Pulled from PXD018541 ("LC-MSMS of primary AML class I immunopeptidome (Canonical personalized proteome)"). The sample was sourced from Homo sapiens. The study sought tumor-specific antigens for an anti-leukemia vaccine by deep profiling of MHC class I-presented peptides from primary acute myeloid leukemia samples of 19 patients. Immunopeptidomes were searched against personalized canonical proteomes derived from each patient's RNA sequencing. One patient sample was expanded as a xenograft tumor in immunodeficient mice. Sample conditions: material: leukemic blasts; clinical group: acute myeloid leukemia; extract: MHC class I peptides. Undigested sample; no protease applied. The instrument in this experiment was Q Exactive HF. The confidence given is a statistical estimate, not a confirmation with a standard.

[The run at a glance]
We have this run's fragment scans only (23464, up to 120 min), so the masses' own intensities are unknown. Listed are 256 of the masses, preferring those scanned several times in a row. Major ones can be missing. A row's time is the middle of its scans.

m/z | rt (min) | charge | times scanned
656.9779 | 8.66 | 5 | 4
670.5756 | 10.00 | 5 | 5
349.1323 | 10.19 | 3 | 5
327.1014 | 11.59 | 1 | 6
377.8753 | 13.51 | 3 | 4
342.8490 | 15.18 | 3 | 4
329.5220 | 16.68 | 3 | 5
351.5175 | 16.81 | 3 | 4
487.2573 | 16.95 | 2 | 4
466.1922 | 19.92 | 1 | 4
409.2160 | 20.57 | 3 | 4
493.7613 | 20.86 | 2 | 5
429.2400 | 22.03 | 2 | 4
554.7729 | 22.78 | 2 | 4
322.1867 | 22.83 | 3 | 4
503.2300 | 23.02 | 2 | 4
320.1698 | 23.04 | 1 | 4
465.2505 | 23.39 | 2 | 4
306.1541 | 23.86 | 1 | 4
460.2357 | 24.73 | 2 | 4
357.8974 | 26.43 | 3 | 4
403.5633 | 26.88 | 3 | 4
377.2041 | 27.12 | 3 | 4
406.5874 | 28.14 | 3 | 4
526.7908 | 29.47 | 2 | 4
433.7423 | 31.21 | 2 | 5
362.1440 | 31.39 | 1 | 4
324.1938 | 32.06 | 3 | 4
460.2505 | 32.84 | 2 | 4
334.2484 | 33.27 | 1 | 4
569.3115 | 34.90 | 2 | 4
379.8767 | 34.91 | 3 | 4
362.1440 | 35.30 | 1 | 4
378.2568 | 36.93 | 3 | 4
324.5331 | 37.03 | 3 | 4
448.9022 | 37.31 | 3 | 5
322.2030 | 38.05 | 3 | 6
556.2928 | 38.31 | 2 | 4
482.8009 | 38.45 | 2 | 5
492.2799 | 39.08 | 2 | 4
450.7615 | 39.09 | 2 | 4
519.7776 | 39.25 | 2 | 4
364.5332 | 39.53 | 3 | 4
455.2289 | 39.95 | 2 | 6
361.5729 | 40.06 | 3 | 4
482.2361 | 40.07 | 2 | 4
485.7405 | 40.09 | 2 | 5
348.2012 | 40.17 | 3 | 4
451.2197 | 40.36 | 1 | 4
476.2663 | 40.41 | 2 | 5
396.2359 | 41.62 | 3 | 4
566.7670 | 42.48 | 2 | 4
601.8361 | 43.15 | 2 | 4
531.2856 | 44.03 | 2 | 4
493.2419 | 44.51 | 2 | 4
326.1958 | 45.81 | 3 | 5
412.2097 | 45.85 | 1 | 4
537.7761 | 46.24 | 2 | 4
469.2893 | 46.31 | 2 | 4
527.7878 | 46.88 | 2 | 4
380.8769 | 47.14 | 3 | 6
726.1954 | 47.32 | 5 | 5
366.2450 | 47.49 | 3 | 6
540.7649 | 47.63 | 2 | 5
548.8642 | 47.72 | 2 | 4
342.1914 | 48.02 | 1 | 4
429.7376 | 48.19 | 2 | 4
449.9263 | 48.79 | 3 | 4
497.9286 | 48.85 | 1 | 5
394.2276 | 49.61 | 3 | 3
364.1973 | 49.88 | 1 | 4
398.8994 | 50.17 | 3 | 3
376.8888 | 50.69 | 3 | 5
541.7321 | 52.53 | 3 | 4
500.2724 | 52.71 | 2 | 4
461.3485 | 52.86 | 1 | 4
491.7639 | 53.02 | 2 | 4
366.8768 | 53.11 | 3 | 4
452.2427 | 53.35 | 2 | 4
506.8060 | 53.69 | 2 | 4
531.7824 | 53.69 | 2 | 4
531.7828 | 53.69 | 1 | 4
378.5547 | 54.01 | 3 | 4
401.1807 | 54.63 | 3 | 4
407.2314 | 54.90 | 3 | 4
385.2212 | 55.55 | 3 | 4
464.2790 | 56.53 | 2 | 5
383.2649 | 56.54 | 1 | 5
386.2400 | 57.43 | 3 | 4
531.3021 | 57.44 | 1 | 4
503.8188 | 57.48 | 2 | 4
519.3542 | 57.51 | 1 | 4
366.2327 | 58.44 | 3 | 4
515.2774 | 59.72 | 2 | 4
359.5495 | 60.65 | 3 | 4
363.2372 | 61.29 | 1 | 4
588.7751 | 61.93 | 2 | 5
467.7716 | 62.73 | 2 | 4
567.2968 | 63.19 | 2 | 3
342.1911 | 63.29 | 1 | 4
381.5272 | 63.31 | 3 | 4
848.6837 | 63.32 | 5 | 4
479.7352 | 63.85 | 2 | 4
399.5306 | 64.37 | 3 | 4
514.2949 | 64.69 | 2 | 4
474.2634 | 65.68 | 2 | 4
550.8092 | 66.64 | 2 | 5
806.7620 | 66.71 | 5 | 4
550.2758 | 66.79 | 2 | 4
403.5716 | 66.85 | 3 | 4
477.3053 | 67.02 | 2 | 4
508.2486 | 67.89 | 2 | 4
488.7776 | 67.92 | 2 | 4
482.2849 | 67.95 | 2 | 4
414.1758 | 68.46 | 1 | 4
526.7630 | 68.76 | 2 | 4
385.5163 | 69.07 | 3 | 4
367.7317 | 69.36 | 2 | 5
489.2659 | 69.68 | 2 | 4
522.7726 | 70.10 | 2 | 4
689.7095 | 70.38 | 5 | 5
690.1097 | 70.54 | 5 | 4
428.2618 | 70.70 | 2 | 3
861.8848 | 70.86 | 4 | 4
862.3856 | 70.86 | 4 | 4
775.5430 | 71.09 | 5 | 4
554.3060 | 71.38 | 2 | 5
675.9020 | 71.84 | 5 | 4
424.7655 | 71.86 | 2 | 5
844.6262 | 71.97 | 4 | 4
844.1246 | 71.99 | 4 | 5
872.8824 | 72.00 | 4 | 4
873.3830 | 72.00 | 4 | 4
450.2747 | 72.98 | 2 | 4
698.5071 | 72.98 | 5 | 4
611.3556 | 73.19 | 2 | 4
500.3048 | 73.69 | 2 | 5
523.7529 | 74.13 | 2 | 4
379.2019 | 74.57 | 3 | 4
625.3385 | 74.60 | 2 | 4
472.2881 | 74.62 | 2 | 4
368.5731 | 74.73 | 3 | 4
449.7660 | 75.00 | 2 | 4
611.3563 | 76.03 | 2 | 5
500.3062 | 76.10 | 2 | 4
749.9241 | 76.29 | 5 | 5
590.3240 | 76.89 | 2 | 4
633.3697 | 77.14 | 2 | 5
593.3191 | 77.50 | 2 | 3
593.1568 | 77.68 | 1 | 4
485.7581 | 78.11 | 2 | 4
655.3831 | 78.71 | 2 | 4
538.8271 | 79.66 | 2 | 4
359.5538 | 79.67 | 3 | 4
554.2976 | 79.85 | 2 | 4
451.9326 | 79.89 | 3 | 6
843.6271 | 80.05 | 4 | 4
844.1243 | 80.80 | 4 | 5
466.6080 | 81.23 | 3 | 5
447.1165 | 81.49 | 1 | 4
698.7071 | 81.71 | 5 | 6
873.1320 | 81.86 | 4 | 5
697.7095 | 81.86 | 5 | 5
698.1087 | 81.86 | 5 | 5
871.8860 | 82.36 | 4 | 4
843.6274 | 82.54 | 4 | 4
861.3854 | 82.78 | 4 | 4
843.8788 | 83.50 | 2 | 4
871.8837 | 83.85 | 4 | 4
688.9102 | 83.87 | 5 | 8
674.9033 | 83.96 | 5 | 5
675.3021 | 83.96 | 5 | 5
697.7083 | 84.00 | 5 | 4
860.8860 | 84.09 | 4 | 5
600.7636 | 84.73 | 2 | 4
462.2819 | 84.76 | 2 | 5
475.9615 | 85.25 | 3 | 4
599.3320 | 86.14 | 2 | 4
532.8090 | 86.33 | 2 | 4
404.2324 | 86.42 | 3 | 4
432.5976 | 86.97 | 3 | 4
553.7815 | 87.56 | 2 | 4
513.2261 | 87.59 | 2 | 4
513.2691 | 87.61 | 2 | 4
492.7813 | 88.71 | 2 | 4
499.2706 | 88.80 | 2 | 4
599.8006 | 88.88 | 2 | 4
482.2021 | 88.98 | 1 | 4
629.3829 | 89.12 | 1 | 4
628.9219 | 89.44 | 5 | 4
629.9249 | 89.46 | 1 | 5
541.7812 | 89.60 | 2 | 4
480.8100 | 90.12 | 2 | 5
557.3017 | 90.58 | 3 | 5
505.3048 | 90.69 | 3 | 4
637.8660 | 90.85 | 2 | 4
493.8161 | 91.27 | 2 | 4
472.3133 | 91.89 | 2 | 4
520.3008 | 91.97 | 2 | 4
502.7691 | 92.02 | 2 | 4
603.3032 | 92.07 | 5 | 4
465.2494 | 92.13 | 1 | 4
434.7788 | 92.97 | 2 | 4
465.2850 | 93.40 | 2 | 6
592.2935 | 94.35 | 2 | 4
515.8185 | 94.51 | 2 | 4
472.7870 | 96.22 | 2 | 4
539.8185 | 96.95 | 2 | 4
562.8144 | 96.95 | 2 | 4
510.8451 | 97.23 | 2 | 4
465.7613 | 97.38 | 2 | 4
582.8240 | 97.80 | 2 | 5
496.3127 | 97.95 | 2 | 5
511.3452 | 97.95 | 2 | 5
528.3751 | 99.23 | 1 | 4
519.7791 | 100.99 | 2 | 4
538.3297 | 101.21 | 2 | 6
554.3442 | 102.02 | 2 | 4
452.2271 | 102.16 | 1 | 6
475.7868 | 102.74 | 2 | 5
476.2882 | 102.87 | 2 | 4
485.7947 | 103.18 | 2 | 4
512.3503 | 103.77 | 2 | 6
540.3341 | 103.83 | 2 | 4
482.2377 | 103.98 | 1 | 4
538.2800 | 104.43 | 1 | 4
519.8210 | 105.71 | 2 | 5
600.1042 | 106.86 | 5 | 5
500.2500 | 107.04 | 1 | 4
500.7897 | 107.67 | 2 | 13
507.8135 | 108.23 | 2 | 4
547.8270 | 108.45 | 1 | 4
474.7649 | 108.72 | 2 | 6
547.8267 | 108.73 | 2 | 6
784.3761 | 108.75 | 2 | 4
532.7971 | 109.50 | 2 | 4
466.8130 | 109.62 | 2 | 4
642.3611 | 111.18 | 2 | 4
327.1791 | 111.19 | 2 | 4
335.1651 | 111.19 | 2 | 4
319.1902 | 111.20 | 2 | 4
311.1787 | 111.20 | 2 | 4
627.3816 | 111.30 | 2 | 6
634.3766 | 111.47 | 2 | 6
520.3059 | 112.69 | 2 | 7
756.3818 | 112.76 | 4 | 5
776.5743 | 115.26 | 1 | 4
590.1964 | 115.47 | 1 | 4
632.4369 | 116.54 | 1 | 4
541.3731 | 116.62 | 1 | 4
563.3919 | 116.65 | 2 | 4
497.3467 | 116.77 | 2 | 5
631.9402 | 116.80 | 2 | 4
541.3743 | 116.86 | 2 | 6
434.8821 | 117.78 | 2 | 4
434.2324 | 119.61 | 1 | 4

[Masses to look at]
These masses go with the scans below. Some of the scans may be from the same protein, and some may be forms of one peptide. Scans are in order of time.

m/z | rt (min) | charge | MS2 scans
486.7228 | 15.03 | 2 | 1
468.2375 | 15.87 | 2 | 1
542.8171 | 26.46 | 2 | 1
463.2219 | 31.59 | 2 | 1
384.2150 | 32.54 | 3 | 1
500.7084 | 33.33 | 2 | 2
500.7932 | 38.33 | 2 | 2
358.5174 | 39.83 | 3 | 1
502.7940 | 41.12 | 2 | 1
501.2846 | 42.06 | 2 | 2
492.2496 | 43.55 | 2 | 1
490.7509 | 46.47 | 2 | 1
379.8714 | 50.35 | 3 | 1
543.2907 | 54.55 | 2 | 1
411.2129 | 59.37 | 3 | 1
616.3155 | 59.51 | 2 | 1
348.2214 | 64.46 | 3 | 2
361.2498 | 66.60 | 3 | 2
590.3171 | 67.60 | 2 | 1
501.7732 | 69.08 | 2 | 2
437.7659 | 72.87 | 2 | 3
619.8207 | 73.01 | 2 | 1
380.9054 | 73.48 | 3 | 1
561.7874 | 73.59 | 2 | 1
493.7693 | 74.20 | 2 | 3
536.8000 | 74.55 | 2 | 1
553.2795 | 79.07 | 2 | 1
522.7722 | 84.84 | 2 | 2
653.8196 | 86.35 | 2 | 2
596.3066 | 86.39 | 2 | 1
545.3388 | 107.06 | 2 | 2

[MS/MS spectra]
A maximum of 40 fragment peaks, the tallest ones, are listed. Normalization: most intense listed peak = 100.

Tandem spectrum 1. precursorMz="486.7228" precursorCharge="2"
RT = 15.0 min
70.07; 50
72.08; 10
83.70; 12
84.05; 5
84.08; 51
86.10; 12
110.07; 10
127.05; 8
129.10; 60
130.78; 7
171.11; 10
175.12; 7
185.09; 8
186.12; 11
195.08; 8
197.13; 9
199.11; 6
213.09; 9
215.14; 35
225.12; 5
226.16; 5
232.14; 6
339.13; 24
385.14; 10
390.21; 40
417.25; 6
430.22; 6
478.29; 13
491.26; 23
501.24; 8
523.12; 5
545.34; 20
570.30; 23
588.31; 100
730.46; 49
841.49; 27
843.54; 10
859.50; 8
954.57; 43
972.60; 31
Matches: {"[Gln->pyro-Glu]-QTGDPTGTGR": 0.99}
From: Peptidyl-prolyl cis-trans isomerase-like 4 (PPIL4, Q8WUA2) (or a close relative)
Peaks accounted for: 70.07: imm P, 84.05: a1, 175.12: y1, 185.09: a2, 195.08: b2-H2O, 213.09: b2, 232.14: y2, 385.14: b4, 390.21: y4, 491.26: y5, 570.30: y6-H2O, 588.31: y6

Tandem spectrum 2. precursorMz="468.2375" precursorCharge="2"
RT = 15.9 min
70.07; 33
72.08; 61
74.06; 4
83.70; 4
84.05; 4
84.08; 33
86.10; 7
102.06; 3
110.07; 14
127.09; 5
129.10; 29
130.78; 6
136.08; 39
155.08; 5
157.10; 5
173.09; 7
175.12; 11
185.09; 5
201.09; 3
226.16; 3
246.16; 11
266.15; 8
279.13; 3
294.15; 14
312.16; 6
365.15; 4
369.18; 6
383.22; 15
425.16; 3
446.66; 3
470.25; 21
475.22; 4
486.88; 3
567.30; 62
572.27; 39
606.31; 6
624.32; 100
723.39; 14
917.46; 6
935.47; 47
Matches: {"[Gln->pyro-Glu]-QTVGPSHAR": 0.99}
From: Ribonuclease 3 (DROSHA, Q9NRR4)
Peaks accounted for: 70.07: imm P, 72.08: imm V, 74.06: imm T, 84.05: a1, 110.07: imm H, 127.09: internal-GP-CO, 129.10: internal-VG-CO, 155.08: internal-GP, 157.10: internal-VG, 175.12: y1, 185.09: a2, 246.16: y2, 294.15: b3-H2O, 312.16: b3, 369.18: b4, 383.22: y3, 470.25: y4, 567.30: y5, 606.31: y6-H2O, 624.32: y6, 723.39: y7, 935.47: prec

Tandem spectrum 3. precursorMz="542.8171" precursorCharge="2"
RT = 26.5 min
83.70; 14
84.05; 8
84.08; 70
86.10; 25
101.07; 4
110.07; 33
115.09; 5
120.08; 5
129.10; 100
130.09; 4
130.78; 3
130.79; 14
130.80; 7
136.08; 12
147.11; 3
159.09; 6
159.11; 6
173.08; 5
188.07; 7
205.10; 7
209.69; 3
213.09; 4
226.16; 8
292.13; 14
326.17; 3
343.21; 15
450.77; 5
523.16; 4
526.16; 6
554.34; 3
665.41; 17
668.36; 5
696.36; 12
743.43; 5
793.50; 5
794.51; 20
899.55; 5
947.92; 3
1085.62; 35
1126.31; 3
Matches: {"SVRPPKKSW": 0.90}
From: Structural maintenance of chromosomes protein 4 (SMC4, Q9NTJ3)
Peaks accounted for: 84.08: imm K-NH3, 159.09: imm W, 159.11: a2, 205.10: y1, 292.13: y2, 343.21: b3, 665.41: b6, 793.50: b7

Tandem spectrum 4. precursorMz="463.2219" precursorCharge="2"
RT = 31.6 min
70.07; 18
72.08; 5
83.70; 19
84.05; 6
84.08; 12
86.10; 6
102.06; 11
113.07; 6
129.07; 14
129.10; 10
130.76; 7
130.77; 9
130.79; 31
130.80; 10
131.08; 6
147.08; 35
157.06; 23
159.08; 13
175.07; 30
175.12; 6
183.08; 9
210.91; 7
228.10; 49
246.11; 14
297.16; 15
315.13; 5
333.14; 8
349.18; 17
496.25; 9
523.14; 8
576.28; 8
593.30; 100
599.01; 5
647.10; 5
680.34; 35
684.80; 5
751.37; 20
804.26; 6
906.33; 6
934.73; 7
Matches: {"SSASPFSSR": 0.99}
From: ETS domain-containing protein Elk-3 (ELK3, P41970)
Peaks accounted for: 70.07: imm P, 131.08: internal-SA-CO, 147.08: a2, 157.06: b2-H2O, 159.08: internal-SA, 175.07: b2, 175.12: y1, 228.10: b3-H2O, 246.11: b3, 297.16: y5^2, 315.13: b4-H2O, 333.14: b4, 349.18: y3, 496.25: y4, 576.28: y5-NH3, 593.30: y5, 680.34: y6, 751.37: y7

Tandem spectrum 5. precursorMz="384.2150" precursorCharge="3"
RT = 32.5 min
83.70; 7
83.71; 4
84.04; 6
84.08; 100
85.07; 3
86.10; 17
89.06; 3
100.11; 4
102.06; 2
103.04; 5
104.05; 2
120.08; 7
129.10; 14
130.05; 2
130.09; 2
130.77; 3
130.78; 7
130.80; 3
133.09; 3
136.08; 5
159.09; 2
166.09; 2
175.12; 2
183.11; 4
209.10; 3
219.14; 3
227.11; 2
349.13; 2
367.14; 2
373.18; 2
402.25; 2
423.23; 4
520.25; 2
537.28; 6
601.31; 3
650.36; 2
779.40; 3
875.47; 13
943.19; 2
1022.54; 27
Matches: {"KSRELNTRF": 0.99}
From: GPALPP motifs-containing protein 1 (GPALPP1, Q8IXQ4)
Peaks accounted for: 84.04: imm E-H2O, 84.08: imm K-NH3, 86.10: imm L/I, 102.06: imm E, 120.08: imm F, 166.09: y1, 373.18: internal-SRE, 423.23: y3, 520.25: y4-NH3, 537.28: y4, 650.36: y5, 779.40: y6, 1022.54: y8

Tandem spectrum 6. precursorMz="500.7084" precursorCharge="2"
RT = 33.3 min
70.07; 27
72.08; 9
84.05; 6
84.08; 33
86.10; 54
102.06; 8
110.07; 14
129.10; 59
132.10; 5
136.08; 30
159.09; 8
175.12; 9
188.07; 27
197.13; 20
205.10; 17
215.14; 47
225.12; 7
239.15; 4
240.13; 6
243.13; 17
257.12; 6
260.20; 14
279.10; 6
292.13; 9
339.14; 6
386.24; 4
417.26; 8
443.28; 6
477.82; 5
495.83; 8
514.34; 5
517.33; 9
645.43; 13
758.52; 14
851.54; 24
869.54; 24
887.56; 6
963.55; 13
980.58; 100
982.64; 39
Matches: {"HSNPEGSSW": 0.90}
From: Tectonin beta-propeller repeat-containing protein 1 (TECPR1, Q7Z6L1)
Peaks accounted for: 70.07: imm P, 84.05: imm E-H2O, 102.06: imm E, 110.07: imm H, 159.09: imm W, 205.10: y1, 292.13: y2, 339.14: b3

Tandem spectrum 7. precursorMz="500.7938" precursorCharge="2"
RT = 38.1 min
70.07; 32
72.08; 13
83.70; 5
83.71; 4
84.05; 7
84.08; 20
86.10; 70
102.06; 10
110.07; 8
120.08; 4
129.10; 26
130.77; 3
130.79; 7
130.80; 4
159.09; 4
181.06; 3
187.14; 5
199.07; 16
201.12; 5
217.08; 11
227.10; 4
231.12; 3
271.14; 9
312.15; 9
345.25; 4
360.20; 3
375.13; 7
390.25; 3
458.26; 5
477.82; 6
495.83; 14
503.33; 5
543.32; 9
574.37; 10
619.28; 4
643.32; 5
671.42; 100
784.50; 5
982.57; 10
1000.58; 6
Matches: {"ESLPALRSK": 0.99}
From: Dynamin-2 (DNM2, P50570)
Peaks accounted for: 70.07: imm P, 84.05: imm E-H2O, 84.08: imm K-NH3, 86.10: imm L/I, 102.06: a1, 129.10: y1-H2O, 199.07: b2-H2O, 201.12: internal-SL, 217.08: b2, 312.15: b3-H2O, 390.25: y3, 503.33: y4, 574.37: y5, 671.42: y6, 784.50: y7, 1000.58: prec

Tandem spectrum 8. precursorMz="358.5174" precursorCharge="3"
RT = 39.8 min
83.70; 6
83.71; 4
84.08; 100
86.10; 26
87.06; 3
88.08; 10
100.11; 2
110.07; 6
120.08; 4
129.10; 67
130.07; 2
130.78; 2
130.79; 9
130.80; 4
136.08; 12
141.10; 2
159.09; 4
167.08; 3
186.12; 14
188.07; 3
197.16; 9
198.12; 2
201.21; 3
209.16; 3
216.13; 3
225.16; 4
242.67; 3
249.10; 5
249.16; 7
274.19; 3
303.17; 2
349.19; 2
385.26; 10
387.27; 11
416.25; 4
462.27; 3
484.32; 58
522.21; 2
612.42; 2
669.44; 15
Matches: {"KSSLTQHSW": 0.90}
From: Telomeric repeat-binding factor 2-interacting protein 1 (TERF2IP, Q9NYB0)
Peaks accounted for: 84.08: imm K-NH3, 86.10: imm L/I, 110.07: imm H, 159.09: imm W, 198.12: b2-H2O, 216.13: b2, 303.17: b3, 416.25: b4
Looks chimeric with: KLYGKPIRV, charge 3, m/z 358.57; its peaks: 274.19: y2, 387.27: y3, 462.27: b4, 484.32: y4, 612.42: y5, 669.44: y6

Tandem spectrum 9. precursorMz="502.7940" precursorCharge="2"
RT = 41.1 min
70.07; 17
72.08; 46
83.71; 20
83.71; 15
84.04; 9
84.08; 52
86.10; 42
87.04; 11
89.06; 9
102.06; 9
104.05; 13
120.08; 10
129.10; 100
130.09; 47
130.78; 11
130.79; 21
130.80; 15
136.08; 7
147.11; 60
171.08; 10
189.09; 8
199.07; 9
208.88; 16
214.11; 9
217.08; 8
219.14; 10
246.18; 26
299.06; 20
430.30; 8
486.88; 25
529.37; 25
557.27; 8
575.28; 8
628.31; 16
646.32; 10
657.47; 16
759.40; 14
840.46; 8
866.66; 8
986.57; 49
Matches: {"ESMKVAIVK": 0.99}
From: Hypoxia up-regulated protein 1 (HYOU1, Q9Y4L1)
Peaks accounted for: 72.08: imm V, 84.04: imm E-H2O, 84.08: imm K-NH3, 86.10: imm L/I, 102.06: a1, 104.05: imm M, 129.10: y1-H2O, 130.09: y1-NH3, 147.11: y1, 189.09: a2, 199.07: b2-H2O, 217.08: b2, 246.18: y2, 430.30: y4, 529.37: y5, 557.27: b5-H2O, 575.28: b5, 628.31: b6-H2O, 646.32: b6, 657.47: y6, 759.40: b7

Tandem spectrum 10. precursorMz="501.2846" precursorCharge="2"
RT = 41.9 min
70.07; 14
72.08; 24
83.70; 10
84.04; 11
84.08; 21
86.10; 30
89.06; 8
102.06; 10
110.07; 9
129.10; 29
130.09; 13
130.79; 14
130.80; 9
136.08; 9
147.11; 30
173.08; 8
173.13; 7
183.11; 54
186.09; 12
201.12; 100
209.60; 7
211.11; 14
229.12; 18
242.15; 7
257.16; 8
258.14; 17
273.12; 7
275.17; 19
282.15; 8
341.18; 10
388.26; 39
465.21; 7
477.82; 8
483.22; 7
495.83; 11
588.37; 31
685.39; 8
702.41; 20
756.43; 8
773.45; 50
Matches: {"EVANSILQK": 0.99}
From: Cytosolic 5'-nucleotidase 3A (NT5C3A, Q9H0P0)
Peaks accounted for: 72.08: imm V, 84.04: imm E-H2O, 84.08: imm K-NH3, 86.10: imm L/I, 102.06: a1, 129.10: y1-H2O, 130.09: y1-NH3, 147.11: y1, 186.09: internal-AN, 201.12: a2, 211.11: b2-H2O, 229.12: b2, 242.15: internal-LQ, 257.16: y2-H2O, 258.14: y2-NH3, 273.12: internal-ANS, 275.17: y2, 282.15: b3-H2O, 388.26: y3, 483.22: b5-H2O, 588.37: y5, 685.39: y6-NH3, 702.41: y6, 756.43: y7-NH3, 773.45: y7

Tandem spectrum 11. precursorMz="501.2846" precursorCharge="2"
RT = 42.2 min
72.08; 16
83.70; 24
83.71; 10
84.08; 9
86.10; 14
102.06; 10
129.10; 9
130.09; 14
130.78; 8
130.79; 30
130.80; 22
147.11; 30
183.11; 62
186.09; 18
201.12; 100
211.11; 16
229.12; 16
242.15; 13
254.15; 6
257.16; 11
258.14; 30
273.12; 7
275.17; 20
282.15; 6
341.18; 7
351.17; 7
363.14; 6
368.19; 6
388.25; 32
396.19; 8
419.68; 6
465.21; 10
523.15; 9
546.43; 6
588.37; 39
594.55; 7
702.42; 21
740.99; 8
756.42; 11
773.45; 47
The same precursor as scan 10 and at about the same time. Recurring here: scan 10's b2, y1, y2, y3, y5, y6 and y7.
Matches: {"EVANSILQK": 0.99}
From: Cytosolic 5'-nucleotidase 3A (NT5C3A, Q9H0P0)
Peaks accounted for: 72.08: imm V, 84.08: imm K-NH3, 86.10: imm L/I, 102.06: a1, 129.10: y1-H2O, 130.09: y1-NH3, 147.11: y1, 186.09: internal-AN, 201.12: a2, 211.11: b2-H2O, 229.12: b2, 242.15: internal-LQ, 257.16: y2-H2O, 258.14: y2-NH3, 273.12: internal-ANS, 275.17: y2, 282.15: b3-H2O, 388.25: y3, 396.19: b4-H2O, 588.37: y5, 702.42: y6, 756.42: y7-NH3, 773.45: y7

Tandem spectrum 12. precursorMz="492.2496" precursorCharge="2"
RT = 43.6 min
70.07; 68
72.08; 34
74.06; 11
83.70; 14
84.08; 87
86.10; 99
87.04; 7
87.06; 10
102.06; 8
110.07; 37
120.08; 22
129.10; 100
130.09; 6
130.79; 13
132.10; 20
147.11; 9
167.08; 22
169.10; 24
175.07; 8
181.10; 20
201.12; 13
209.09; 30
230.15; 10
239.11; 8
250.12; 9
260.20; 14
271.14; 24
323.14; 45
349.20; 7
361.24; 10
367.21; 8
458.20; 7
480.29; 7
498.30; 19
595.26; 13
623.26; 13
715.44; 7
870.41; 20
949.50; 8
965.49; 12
Matches: {"[Gln->pyro-Glu]-QPNYHTKL": 0.99}
From: Probable JmjC domain-containing histone demethylation protein 2C (JMJD1C, Q15652)
Peaks accounted for: 70.07: imm P, 74.06: imm T, 84.08: imm K-NH3, 86.10: imm L/I, 87.06: imm N, 110.07: imm H, 132.10: y1, 181.10: a2, 209.09: b2, 230.15: internal-TK, 239.11: internal-HT, 260.20: y2, 323.14: b3, 349.20: internal-HTK-H2O, 361.24: y3, 367.21: internal-HTK, 480.29: y4-H2O, 498.30: y4, 595.26: a5, 623.26: b5

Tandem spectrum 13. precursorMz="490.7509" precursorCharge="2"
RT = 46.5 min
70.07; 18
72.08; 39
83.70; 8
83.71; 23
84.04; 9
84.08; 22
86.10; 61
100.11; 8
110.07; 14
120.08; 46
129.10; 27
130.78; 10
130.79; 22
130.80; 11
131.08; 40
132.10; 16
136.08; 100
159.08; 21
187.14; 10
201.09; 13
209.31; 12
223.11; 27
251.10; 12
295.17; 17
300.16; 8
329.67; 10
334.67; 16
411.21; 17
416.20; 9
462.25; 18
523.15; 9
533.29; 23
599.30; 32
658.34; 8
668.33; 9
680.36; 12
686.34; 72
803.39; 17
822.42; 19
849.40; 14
Matches: {"SAFRHSYL": 0.98}
From: Ubiquitin-like modifier-activating enzyme 7 (UBA7, P41226)
Peaks accounted for: 86.10: imm L/I, 110.07: imm H, 120.08: imm F, 131.08: a2, 132.10: y1, 136.08: imm Y, 159.08: b2, 223.11: internal-SY-CO, 251.10: internal-SY, 295.17: y2, 300.16: b5^2, 329.67: y5-NH3^2, 334.67: b6-H2O^2, 416.20: b7-H2O^2, 462.25: b4, 599.30: b5, 658.34: y5-NH3, 668.33: b6-H2O, 686.34: b6, 822.42: y6, 849.40: b7

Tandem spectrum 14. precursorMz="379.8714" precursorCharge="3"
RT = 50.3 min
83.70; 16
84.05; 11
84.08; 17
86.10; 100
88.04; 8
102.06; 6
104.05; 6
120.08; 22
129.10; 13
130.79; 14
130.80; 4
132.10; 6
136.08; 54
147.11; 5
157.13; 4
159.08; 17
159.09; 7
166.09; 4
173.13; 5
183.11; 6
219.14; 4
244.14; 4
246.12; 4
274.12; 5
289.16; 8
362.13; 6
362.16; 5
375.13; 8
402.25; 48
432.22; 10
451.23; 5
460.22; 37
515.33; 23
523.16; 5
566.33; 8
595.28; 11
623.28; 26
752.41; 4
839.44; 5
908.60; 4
Matches: {"SRSEYLNRL": 0.99}
From: 28S rRNA (cytosine(4447)-C(5))-methyltransferase (NOP2, P46087)
Peaks accounted for: 84.05: imm E-H2O, 86.10: imm L/I, 102.06: imm E, 132.10: y1, 136.08: imm Y, 244.14: b2, 402.25: y3, 432.22: a4, 460.22: b4, 515.33: y4, 595.28: a5, 623.28: b5

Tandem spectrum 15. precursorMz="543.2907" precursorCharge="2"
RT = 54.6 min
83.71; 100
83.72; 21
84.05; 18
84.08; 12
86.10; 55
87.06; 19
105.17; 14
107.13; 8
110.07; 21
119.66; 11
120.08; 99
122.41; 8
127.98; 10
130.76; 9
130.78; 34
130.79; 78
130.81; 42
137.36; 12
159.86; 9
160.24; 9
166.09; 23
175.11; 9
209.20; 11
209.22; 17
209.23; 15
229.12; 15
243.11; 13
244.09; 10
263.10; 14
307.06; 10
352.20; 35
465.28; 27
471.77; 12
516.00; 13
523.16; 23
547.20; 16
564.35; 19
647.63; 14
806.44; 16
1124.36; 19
Matches: {"ITHIVNQNF": 0.99}
From: Structural maintenance of chromosomes protein 4 (SMC4, Q9NTJ3)
Peaks accounted for: 84.05: imm Q-NH3, 86.10: imm L/I, 87.06: imm N, 110.07: imm H, 120.08: imm F, 166.09: y1, 263.10: y2-NH3, 352.20: b3, 465.28: b4, 564.35: b5

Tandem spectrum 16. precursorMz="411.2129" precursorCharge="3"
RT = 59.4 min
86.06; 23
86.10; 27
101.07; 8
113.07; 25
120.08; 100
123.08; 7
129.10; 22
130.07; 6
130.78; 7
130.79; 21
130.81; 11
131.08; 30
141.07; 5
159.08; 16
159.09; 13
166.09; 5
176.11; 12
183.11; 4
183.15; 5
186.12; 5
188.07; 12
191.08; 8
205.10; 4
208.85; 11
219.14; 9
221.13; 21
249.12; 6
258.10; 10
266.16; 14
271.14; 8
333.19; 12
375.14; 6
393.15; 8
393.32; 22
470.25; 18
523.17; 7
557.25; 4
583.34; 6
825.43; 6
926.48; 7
Matches: {"GTFTNQIHKW": 0.99}
From: Plasmanylethanolamine desaturase 1 (PEDS1, A5PLL7)
Peaks accounted for: 86.10: imm L/I, 101.07: imm Q, 120.08: imm F, 131.08: a2, 141.07: b2-H2O, 159.08: b2, 159.09: imm W, 205.10: y1, 221.13: internal-TF-CO, 249.12: internal-TF, 266.16: internal-HK, 333.19: y2, 470.25: y3, 583.34: y4, 825.43: y6, 926.48: y7

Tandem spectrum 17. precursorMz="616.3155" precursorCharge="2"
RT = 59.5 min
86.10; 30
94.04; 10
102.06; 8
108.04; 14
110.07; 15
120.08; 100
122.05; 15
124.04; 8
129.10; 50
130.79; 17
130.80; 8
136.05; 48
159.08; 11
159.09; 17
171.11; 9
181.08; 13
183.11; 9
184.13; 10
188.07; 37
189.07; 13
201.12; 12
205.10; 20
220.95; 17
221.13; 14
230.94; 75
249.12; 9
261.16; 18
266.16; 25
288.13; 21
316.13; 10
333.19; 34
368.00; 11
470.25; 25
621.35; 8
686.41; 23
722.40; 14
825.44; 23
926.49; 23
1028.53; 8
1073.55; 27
The same neutral mass as scan 16, in a different charge state and at about the same time. The peaks in common include that scan's b2, y1, y2, y3, y6 and y7.
Matches: {"GTFTNQIHKW": 0.99}
From: Plasmanylethanolamine desaturase 1 (PEDS1, A5PLL7)
Peaks accounted for: 86.10: imm L/I, 110.07: imm H, 120.08: imm F, 159.08: b2, 159.09: imm W, 205.10: y1, 221.13: internal-TF-CO, 249.12: internal-TF, 266.16: internal-HK, 288.13: b3-H2O, 333.19: y2, 470.25: y3, 825.44: y6, 926.49: y7, 1073.55: y8

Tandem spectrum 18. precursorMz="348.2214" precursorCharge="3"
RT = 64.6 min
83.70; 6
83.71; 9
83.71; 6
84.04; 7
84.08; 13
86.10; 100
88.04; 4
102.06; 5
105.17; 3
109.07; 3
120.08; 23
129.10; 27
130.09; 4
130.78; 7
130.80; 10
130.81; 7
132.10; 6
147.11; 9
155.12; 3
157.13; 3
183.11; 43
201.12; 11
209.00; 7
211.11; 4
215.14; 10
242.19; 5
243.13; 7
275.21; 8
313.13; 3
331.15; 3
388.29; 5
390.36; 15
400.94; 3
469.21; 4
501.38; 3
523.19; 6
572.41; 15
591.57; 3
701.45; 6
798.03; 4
Matches: {"EVIEALLKK": 0.99}
From: Ras association domain-containing protein 3 (RASSF3, Q86WH2)
Peaks accounted for: 84.04: imm E-H2O, 84.08: imm K-NH3, 86.10: imm L/I, 102.06: a1, 129.10: y1-H2O, 130.09: y1-NH3, 147.11: y1, 201.12: a2, 211.11: b2-H2O, 215.14: internal-IE-CO, 242.19: internal-LK, 243.13: internal-IE, 275.21: y2, 388.29: y3, 501.38: y4, 572.41: y5, 701.45: y6

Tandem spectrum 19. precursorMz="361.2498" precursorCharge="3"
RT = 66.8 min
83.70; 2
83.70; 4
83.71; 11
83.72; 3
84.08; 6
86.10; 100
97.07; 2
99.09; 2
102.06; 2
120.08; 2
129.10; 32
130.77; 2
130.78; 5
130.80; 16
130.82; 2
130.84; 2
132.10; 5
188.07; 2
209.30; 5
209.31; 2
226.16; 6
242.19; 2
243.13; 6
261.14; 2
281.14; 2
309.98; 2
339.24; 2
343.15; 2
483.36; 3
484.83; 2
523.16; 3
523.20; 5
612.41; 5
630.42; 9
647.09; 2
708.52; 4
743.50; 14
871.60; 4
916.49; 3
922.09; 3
Matches: {"LPKLKKLEL": 0.99}
From: Acidic leucine-rich nuclear phosphoprotein 32 family member B (ANP32B, Q92688)
Peaks accounted for: 84.08: imm K-NH3, 86.10: imm L/I, 102.06: imm E, 132.10: y1, 226.16: internal-PK, 242.19: internal-KL, 243.13: y2-H2O, 261.14: y2, 339.24: b3, 483.36: internal-LKKL, 484.83: y8^2, 612.41: y5-H2O, 630.42: y5, 708.52: b6, 743.50: y6, 871.60: y7

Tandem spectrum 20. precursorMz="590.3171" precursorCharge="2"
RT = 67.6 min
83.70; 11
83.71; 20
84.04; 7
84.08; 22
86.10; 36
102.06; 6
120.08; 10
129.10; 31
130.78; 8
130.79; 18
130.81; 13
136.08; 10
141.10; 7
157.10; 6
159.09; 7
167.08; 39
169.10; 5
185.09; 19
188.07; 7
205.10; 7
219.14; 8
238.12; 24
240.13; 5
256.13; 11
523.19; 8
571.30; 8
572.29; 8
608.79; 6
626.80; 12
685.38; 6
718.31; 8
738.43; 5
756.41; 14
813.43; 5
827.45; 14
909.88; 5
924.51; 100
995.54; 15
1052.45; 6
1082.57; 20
Matches: {"PSAPAALRPNW": 0.99}
From: E3 ubiquitin-protein ligase TRIM4 (TRIM4, Q9C037)
Peaks accounted for: 86.10: imm L/I, 141.10: internal-AP-CO, 157.10: a2, 159.09: imm W, 167.08: b2-H2O, 169.10: internal-AP, 185.09: b2, 205.10: y1, 238.12: b3-H2O, 240.13: internal-APA, 256.13: b3, 572.29: y4, 685.38: y5, 756.41: y6, 827.45: y7, 924.51: y8, 995.54: y9, 1082.57: y10

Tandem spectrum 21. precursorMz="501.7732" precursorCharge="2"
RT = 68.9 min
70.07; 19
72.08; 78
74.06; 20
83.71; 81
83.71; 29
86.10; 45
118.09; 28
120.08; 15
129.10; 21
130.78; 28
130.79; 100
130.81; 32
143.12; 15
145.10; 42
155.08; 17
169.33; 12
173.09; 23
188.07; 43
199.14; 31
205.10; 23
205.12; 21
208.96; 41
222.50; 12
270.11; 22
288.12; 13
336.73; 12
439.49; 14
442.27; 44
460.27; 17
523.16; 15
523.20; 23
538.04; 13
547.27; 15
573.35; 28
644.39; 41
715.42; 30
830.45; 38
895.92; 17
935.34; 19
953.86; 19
Matches: {"ATDAAIRVW": 0.99}
From: Transducin beta-like protein 3 (TBL3, Q12788)
Peaks accounted for: 72.08: imm V, 74.06: imm T, 86.10: imm L/I, 145.10: a2, 155.08: b2-H2O, 173.09: b2, 205.10: y1, 270.11: b3-H2O, 288.12: b3, 460.27: y3, 573.35: y4, 644.39: y5, 715.42: y6, 830.45: y7

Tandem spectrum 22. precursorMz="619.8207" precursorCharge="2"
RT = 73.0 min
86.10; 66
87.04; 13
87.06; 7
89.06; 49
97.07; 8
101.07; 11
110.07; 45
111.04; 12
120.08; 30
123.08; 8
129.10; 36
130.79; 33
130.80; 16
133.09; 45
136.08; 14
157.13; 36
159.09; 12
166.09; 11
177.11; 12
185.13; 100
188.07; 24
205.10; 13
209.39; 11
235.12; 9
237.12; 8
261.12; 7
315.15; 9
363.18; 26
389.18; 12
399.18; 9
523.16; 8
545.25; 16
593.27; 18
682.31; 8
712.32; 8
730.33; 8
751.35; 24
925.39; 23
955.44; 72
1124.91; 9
Matches: {"LAVPQHPYQW": 0.99}
From: Nuclear factor of activated T-cells, cytoplasmic 1 (NFATC1, O95644)
Peaks accounted for: 86.10: imm L/I, 101.07: imm Q, 110.07: imm H, 136.08: imm Y, 157.13: a2, 159.09: imm W, 185.13: b2, 205.10: y1, 235.12: internal-HP, 261.12: internal-PY, 315.15: y2-H2O, 363.18: internal-PQH, 389.18: internal-PYQ, 593.27: y4, 730.33: y5, 751.35: internal-PQHPYQ, 955.44: y7

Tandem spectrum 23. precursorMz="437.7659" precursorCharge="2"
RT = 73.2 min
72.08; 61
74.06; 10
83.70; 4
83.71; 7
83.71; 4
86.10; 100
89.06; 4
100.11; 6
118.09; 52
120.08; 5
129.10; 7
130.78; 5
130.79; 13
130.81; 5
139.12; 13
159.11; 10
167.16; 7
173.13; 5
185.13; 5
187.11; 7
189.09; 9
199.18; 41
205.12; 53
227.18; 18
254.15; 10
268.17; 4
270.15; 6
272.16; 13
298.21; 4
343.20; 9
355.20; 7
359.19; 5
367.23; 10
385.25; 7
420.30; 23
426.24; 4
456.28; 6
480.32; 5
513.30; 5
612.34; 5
Matches: {"ILASLATSV": 0.85}
From: Gamma-tubulin complex component 2 (TUBGCP2, Q9BSJ2)
Peaks accounted for: 72.08: imm V, 74.06: imm T, 86.10: imm L/I, 118.09: y1, 185.13: internal-LA, 187.11: y2-H2O, 189.09: internal-TS, 199.18: a2, 205.12: y2, 227.18: b2, 254.15: internal-LAS-H2O, 272.16: internal-LAS, 298.21: b3, 343.20: internal-ASLA, 359.19: y4-H2O, 367.23: b4-H2O, 385.25: b4, 480.32: b5-H2O

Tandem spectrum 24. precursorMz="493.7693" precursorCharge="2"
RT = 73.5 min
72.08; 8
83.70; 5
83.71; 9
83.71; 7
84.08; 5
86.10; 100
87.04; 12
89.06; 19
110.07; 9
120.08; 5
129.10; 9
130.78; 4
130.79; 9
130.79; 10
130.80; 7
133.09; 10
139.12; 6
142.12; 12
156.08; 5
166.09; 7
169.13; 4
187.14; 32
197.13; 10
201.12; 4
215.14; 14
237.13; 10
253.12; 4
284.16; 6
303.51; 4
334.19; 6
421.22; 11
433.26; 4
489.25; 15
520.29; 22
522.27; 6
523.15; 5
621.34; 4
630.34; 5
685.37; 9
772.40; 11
Matches: {"ITSPVHVSF": 0.99}
From: Nuclear factor of activated T-cells, cytoplasmic 1 (NFATC1, O95644)
Peaks accounted for: 72.08: imm V, 86.10: imm L/I, 110.07: imm H, 120.08: imm F, 166.09: y1, 187.14: a2, 197.13: b2-H2O, 215.14: b2, 237.13: internal-VH, 253.12: y2, 284.16: b3-H2O, 334.19: internal-PVH, 421.22: internal-SPVH, 433.26: internal-PVHV, 489.25: y4, 520.29: internal-PVHVS, 685.37: y6, 772.40: y7

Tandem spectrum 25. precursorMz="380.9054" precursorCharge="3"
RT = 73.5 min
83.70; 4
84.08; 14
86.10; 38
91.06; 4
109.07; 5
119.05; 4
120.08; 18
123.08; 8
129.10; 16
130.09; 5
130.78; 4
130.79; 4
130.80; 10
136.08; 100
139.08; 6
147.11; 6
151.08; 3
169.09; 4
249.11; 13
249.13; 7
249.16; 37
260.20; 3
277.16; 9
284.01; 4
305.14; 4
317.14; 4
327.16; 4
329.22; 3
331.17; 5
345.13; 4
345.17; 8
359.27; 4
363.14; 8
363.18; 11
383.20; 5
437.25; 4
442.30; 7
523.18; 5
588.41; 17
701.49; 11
Matches: {"YLYITKVLK": 0.99}
From: ER lumen protein-retaining receptor 2 (KDELR2, P33947) (or a close relative)
Peaks accounted for: 84.08: imm K-NH3, 86.10: imm L/I, 129.10: y1-H2O, 130.09: y1-NH3, 136.08: imm Y, 147.11: y1, 249.16: a2, 260.20: y2, 277.16: b2, 329.22: internal-TKV, 359.27: y3, 442.30: internal-ITKV, 588.41: y5, 701.49: y6

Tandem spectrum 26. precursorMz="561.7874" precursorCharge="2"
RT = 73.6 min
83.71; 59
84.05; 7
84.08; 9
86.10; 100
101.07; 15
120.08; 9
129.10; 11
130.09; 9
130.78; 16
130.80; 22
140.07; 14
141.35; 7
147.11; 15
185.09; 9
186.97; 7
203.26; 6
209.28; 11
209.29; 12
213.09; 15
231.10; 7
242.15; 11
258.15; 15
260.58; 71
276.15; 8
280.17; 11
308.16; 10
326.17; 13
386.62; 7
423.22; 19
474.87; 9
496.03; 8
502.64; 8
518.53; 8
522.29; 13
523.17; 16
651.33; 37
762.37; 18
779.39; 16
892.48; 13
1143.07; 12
Matches: {"ETLQEVFEK": 0.99}
From: Nucleolin (NCL, P19338)
Peaks accounted for: 84.05: imm E-H2O, 84.08: imm K-NH3, 86.10: imm L/I, 101.07: imm Q, 120.08: imm F, 129.10: y1-H2O, 130.09: y1-NH3, 147.11: y1, 213.09: b2-H2O, 231.10: b2, 242.15: internal-LQ, 258.15: y2-H2O, 276.15: y2, 326.17: y5^2, 423.22: y3, 522.29: y4, 651.33: y5, 762.37: y6-NH3, 779.39: y6, 892.48: y7

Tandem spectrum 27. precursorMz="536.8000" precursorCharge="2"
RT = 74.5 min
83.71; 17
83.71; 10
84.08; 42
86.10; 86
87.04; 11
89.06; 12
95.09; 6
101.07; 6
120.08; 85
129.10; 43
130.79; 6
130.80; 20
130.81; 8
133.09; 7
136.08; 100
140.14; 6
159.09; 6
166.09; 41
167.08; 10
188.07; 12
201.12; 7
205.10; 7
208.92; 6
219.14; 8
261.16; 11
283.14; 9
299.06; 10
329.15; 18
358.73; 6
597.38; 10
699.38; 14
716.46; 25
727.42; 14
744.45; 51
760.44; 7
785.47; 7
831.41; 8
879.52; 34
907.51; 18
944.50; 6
Matches: {"KIRQAFYF": 0.99}
From: Structural maintenance of chromosomes protein 4 (SMC4, Q9NTJ3)
Peaks accounted for: 84.08: imm K-NH3, 86.10: imm L/I, 101.07: imm Q, 120.08: imm F, 136.08: imm Y, 166.09: y1, 329.15: y2, 597.38: b5, 716.46: a6, 727.42: b6-NH3, 744.45: b6, 831.41: y6, 879.52: a7, 907.51: b7, 944.50: y7

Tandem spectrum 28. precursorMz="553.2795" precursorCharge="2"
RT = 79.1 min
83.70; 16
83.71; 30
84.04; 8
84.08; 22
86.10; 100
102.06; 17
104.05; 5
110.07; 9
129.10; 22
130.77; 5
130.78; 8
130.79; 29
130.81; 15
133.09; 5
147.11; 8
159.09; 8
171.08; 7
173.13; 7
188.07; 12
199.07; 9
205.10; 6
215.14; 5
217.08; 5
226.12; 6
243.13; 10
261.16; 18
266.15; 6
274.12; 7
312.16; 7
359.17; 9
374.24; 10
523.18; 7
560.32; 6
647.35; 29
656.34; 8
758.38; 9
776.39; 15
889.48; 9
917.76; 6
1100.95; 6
Matches: {"ESLESWLNK": 0.99}
From: ADP-ribosylation factor-binding protein GGA3 (GGA3, Q9NZ52)
Peaks accounted for: 84.04: imm E-H2O, 84.08: imm K-NH3, 86.10: imm L/I, 102.06: a1, 129.10: y1-H2O, 147.11: y1, 159.09: imm W, 199.07: b2-H2O, 215.14: internal-LE-CO, 217.08: b2, 243.13: internal-LE, 261.16: y2, 274.12: internal-SW, 312.16: b3-H2O, 374.24: y3, 560.32: y4, 647.35: y5, 758.38: y6-H2O, 776.39: y6, 889.48: y7

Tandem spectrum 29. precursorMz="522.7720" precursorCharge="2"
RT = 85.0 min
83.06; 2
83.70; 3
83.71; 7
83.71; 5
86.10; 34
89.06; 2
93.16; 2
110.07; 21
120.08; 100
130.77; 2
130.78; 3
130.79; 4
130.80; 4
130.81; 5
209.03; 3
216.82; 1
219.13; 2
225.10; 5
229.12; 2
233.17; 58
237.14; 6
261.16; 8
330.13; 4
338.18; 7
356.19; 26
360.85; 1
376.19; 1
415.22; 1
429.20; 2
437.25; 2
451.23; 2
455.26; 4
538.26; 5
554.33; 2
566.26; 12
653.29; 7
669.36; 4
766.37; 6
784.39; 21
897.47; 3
Matches: {"FLDDVVHSL": 0.99}
From: Probable JmjC domain-containing histone demethylation protein 2C (JMJD1C, Q15652)
Peaks accounted for: 86.10: imm L/I, 110.07: imm H, 120.08: imm F, 219.13: y2, 225.10: internal-HS, 229.12: internal-LD, 233.17: a2, 237.14: internal-VH, 261.16: b2, 330.13: internal-DDV, 338.18: y3-H2O, 356.19: y3, 376.19: b3, 429.20: internal-DDVV, 437.25: y4-H2O, 451.23: internal-DVVH, 455.26: y4, 554.33: y5, 669.36: y6, 766.37: y7-H2O, 784.39: y7, 897.47: y8

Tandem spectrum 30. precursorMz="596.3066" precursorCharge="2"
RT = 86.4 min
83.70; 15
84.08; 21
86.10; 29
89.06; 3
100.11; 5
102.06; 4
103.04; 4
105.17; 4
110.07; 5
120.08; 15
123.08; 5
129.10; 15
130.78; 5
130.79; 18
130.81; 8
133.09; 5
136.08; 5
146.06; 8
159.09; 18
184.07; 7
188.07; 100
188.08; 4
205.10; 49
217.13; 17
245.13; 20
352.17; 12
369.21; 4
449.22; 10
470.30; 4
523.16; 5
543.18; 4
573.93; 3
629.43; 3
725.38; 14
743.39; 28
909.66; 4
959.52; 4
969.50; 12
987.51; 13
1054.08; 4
Matches: {"KVLEDGTPFW": 0.90}
From: Ubiquitin-like modifier-activating enzyme 7 (UBA7, P41226)
Peaks accounted for: 84.08: imm K-NH3, 86.10: imm L/I, 102.06: imm E, 120.08: imm F, 159.09: imm W, 205.10: y1, 352.17: y2, 449.22: y3, 470.30: b4, 725.38: b7-H2O, 743.39: b7, 959.52: a9, 969.50: b9-H2O, 987.51: b9

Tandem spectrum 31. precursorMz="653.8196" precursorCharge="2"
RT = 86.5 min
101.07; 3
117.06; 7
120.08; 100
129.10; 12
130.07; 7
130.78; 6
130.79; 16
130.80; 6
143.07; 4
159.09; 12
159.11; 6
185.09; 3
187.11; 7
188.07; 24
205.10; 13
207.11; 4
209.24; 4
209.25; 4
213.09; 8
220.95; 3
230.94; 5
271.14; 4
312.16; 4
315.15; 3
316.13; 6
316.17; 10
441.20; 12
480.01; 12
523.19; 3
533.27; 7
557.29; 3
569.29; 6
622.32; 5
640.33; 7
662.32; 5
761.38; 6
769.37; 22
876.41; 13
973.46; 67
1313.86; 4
Matches: {"VSFPDVEKAEW": 0.99}
From: Extended synaptotagmin-1 (ESYT1, Q9BSJ8)
Peaks accounted for: 120.08: imm F, 159.09: imm W, 159.11: a2, 185.09: internal-PD-CO, 187.11: b2, 205.10: y1, 213.09: internal-PD, 312.16: internal-PDV, 316.13: y2-H2O, 316.17: b3-H2O, 441.20: internal-PDVE, 533.27: y4, 569.29: internal-PDVEK, 640.33: internal-PDVEKA, 662.32: y5, 761.38: y6, 876.41: y7, 973.46: y8

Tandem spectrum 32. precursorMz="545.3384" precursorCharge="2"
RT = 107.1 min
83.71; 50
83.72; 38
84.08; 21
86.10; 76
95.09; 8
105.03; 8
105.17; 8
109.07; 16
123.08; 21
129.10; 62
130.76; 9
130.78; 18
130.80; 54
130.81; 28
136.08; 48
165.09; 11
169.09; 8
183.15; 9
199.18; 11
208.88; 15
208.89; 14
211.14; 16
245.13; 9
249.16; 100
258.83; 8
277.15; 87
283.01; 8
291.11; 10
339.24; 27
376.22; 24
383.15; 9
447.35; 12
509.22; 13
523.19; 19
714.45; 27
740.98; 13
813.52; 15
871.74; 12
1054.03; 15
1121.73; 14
Matches: {"YLVPLKPFL": 0.90}
From: Embigin (EMB, Q6PCB8)
Peaks accounted for: 84.08: imm K-NH3, 86.10: imm L/I, 136.08: imm Y, 249.16: a2, 277.15: b2, 339.24: internal-PLK, 376.22: b3, 714.45: b6, 813.52: y7

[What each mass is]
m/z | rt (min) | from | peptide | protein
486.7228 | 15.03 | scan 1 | [Gln->pyro-Glu]-QTGDPTGTGR | PPIL4 (or a close relative)
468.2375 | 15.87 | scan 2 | [Gln->pyro-Glu]-QTVGPSHAR | DROSHA
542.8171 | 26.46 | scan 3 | SVRPPKKSW | SMC4
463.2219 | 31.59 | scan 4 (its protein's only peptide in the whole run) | SSASPFSSR | ELK3 (rests on one peptide)
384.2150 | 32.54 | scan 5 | KSRELNTRF | GPALPP1
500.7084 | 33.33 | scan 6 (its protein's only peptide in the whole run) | HSNPEGSSW | TECPR1 (rests on one peptide)
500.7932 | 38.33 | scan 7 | ESLPALRSK | DNM2
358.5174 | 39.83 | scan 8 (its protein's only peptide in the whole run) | KSSLTQHSW | TERF2IP (rests on one peptide)
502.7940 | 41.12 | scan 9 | ESMKVAIVK | HYOU1
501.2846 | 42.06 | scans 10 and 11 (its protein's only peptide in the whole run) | EVANSILQK | NT5C3A (rests on one peptide)
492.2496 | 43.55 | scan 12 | [Gln->pyro-Glu]-QPNYHTKL | JMJD1C
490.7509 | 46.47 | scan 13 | SAFRHSYL | UBA7
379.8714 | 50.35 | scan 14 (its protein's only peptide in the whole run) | SRSEYLNRL | NOP2 (rests on one peptide)
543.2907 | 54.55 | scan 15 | ITHIVNQNF | SMC4
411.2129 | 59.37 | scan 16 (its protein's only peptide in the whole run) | GTFTNQIHKW | PEDS1 (rests on one peptide)
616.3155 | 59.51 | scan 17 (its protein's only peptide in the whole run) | GTFTNQIHKW | PEDS1 (rests on one peptide)
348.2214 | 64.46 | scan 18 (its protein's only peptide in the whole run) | EVIEALLKK | RASSF3 (rests on one peptide)
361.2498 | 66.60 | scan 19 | LPKLKKLEL | ANP32B
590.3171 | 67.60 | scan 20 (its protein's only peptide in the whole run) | PSAPAALRPNW | TRIM4 (rests on one peptide)
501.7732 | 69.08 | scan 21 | ATDAAIRVW | TBL3
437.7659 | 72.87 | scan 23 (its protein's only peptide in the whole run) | ILASLATSV | TUBGCP2 (rests on one peptide)
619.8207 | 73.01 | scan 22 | LAVPQHPYQW | NFATC1
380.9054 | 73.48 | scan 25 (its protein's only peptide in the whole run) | YLYITKVLK | KDELR2 (or a close relative) (rests on one peptide)
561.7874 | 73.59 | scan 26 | ETLQEVFEK | NCL
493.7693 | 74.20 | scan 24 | ITSPVHVSF | NFATC1
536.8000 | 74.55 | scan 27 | KIRQAFYF | SMC4
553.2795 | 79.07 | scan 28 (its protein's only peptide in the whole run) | ESLESWLNK | GGA3 (rests on one peptide)
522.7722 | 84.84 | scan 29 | FLDDVVHSL | JMJD1C
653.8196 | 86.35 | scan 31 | VSFPDVEKAEW | ESYT1
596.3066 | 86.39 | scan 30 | KVLEDGTPFW | UBA7
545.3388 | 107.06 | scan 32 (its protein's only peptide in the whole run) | YLVPLKPFL | EMB (rests on one peptide)

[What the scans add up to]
- Scans 3, 15 and 27: 3 peptides of Structural maintenance of chromosomes protein 4 (SMC4, Q9NTJ3). These scans cover residues 84-92, 703-710 and 1177-1185 of its 1288 residues.
- Scans 12 and 29: 2 peptides of Probable JmjC domain-containing histone demethylation protein 2C (JMJD1C, Q15652). These scans cover residues 242-250 and 1543-1550 of its 2540 residues.
- Scans 13 and 30: 2 peptides of Ubiquitin-like modifier-activating enzyme 7 (UBA7, P41226). These scans cover residues 696-705 and 879-886 of its 1012 residues.
- Scans 22 and 24: 2 peptides of Nuclear factor of activated T-cells, cytoplasmic 1 (NFATC1, O95644). These scans cover residues 387-396 and 668-676 of its 943 residues.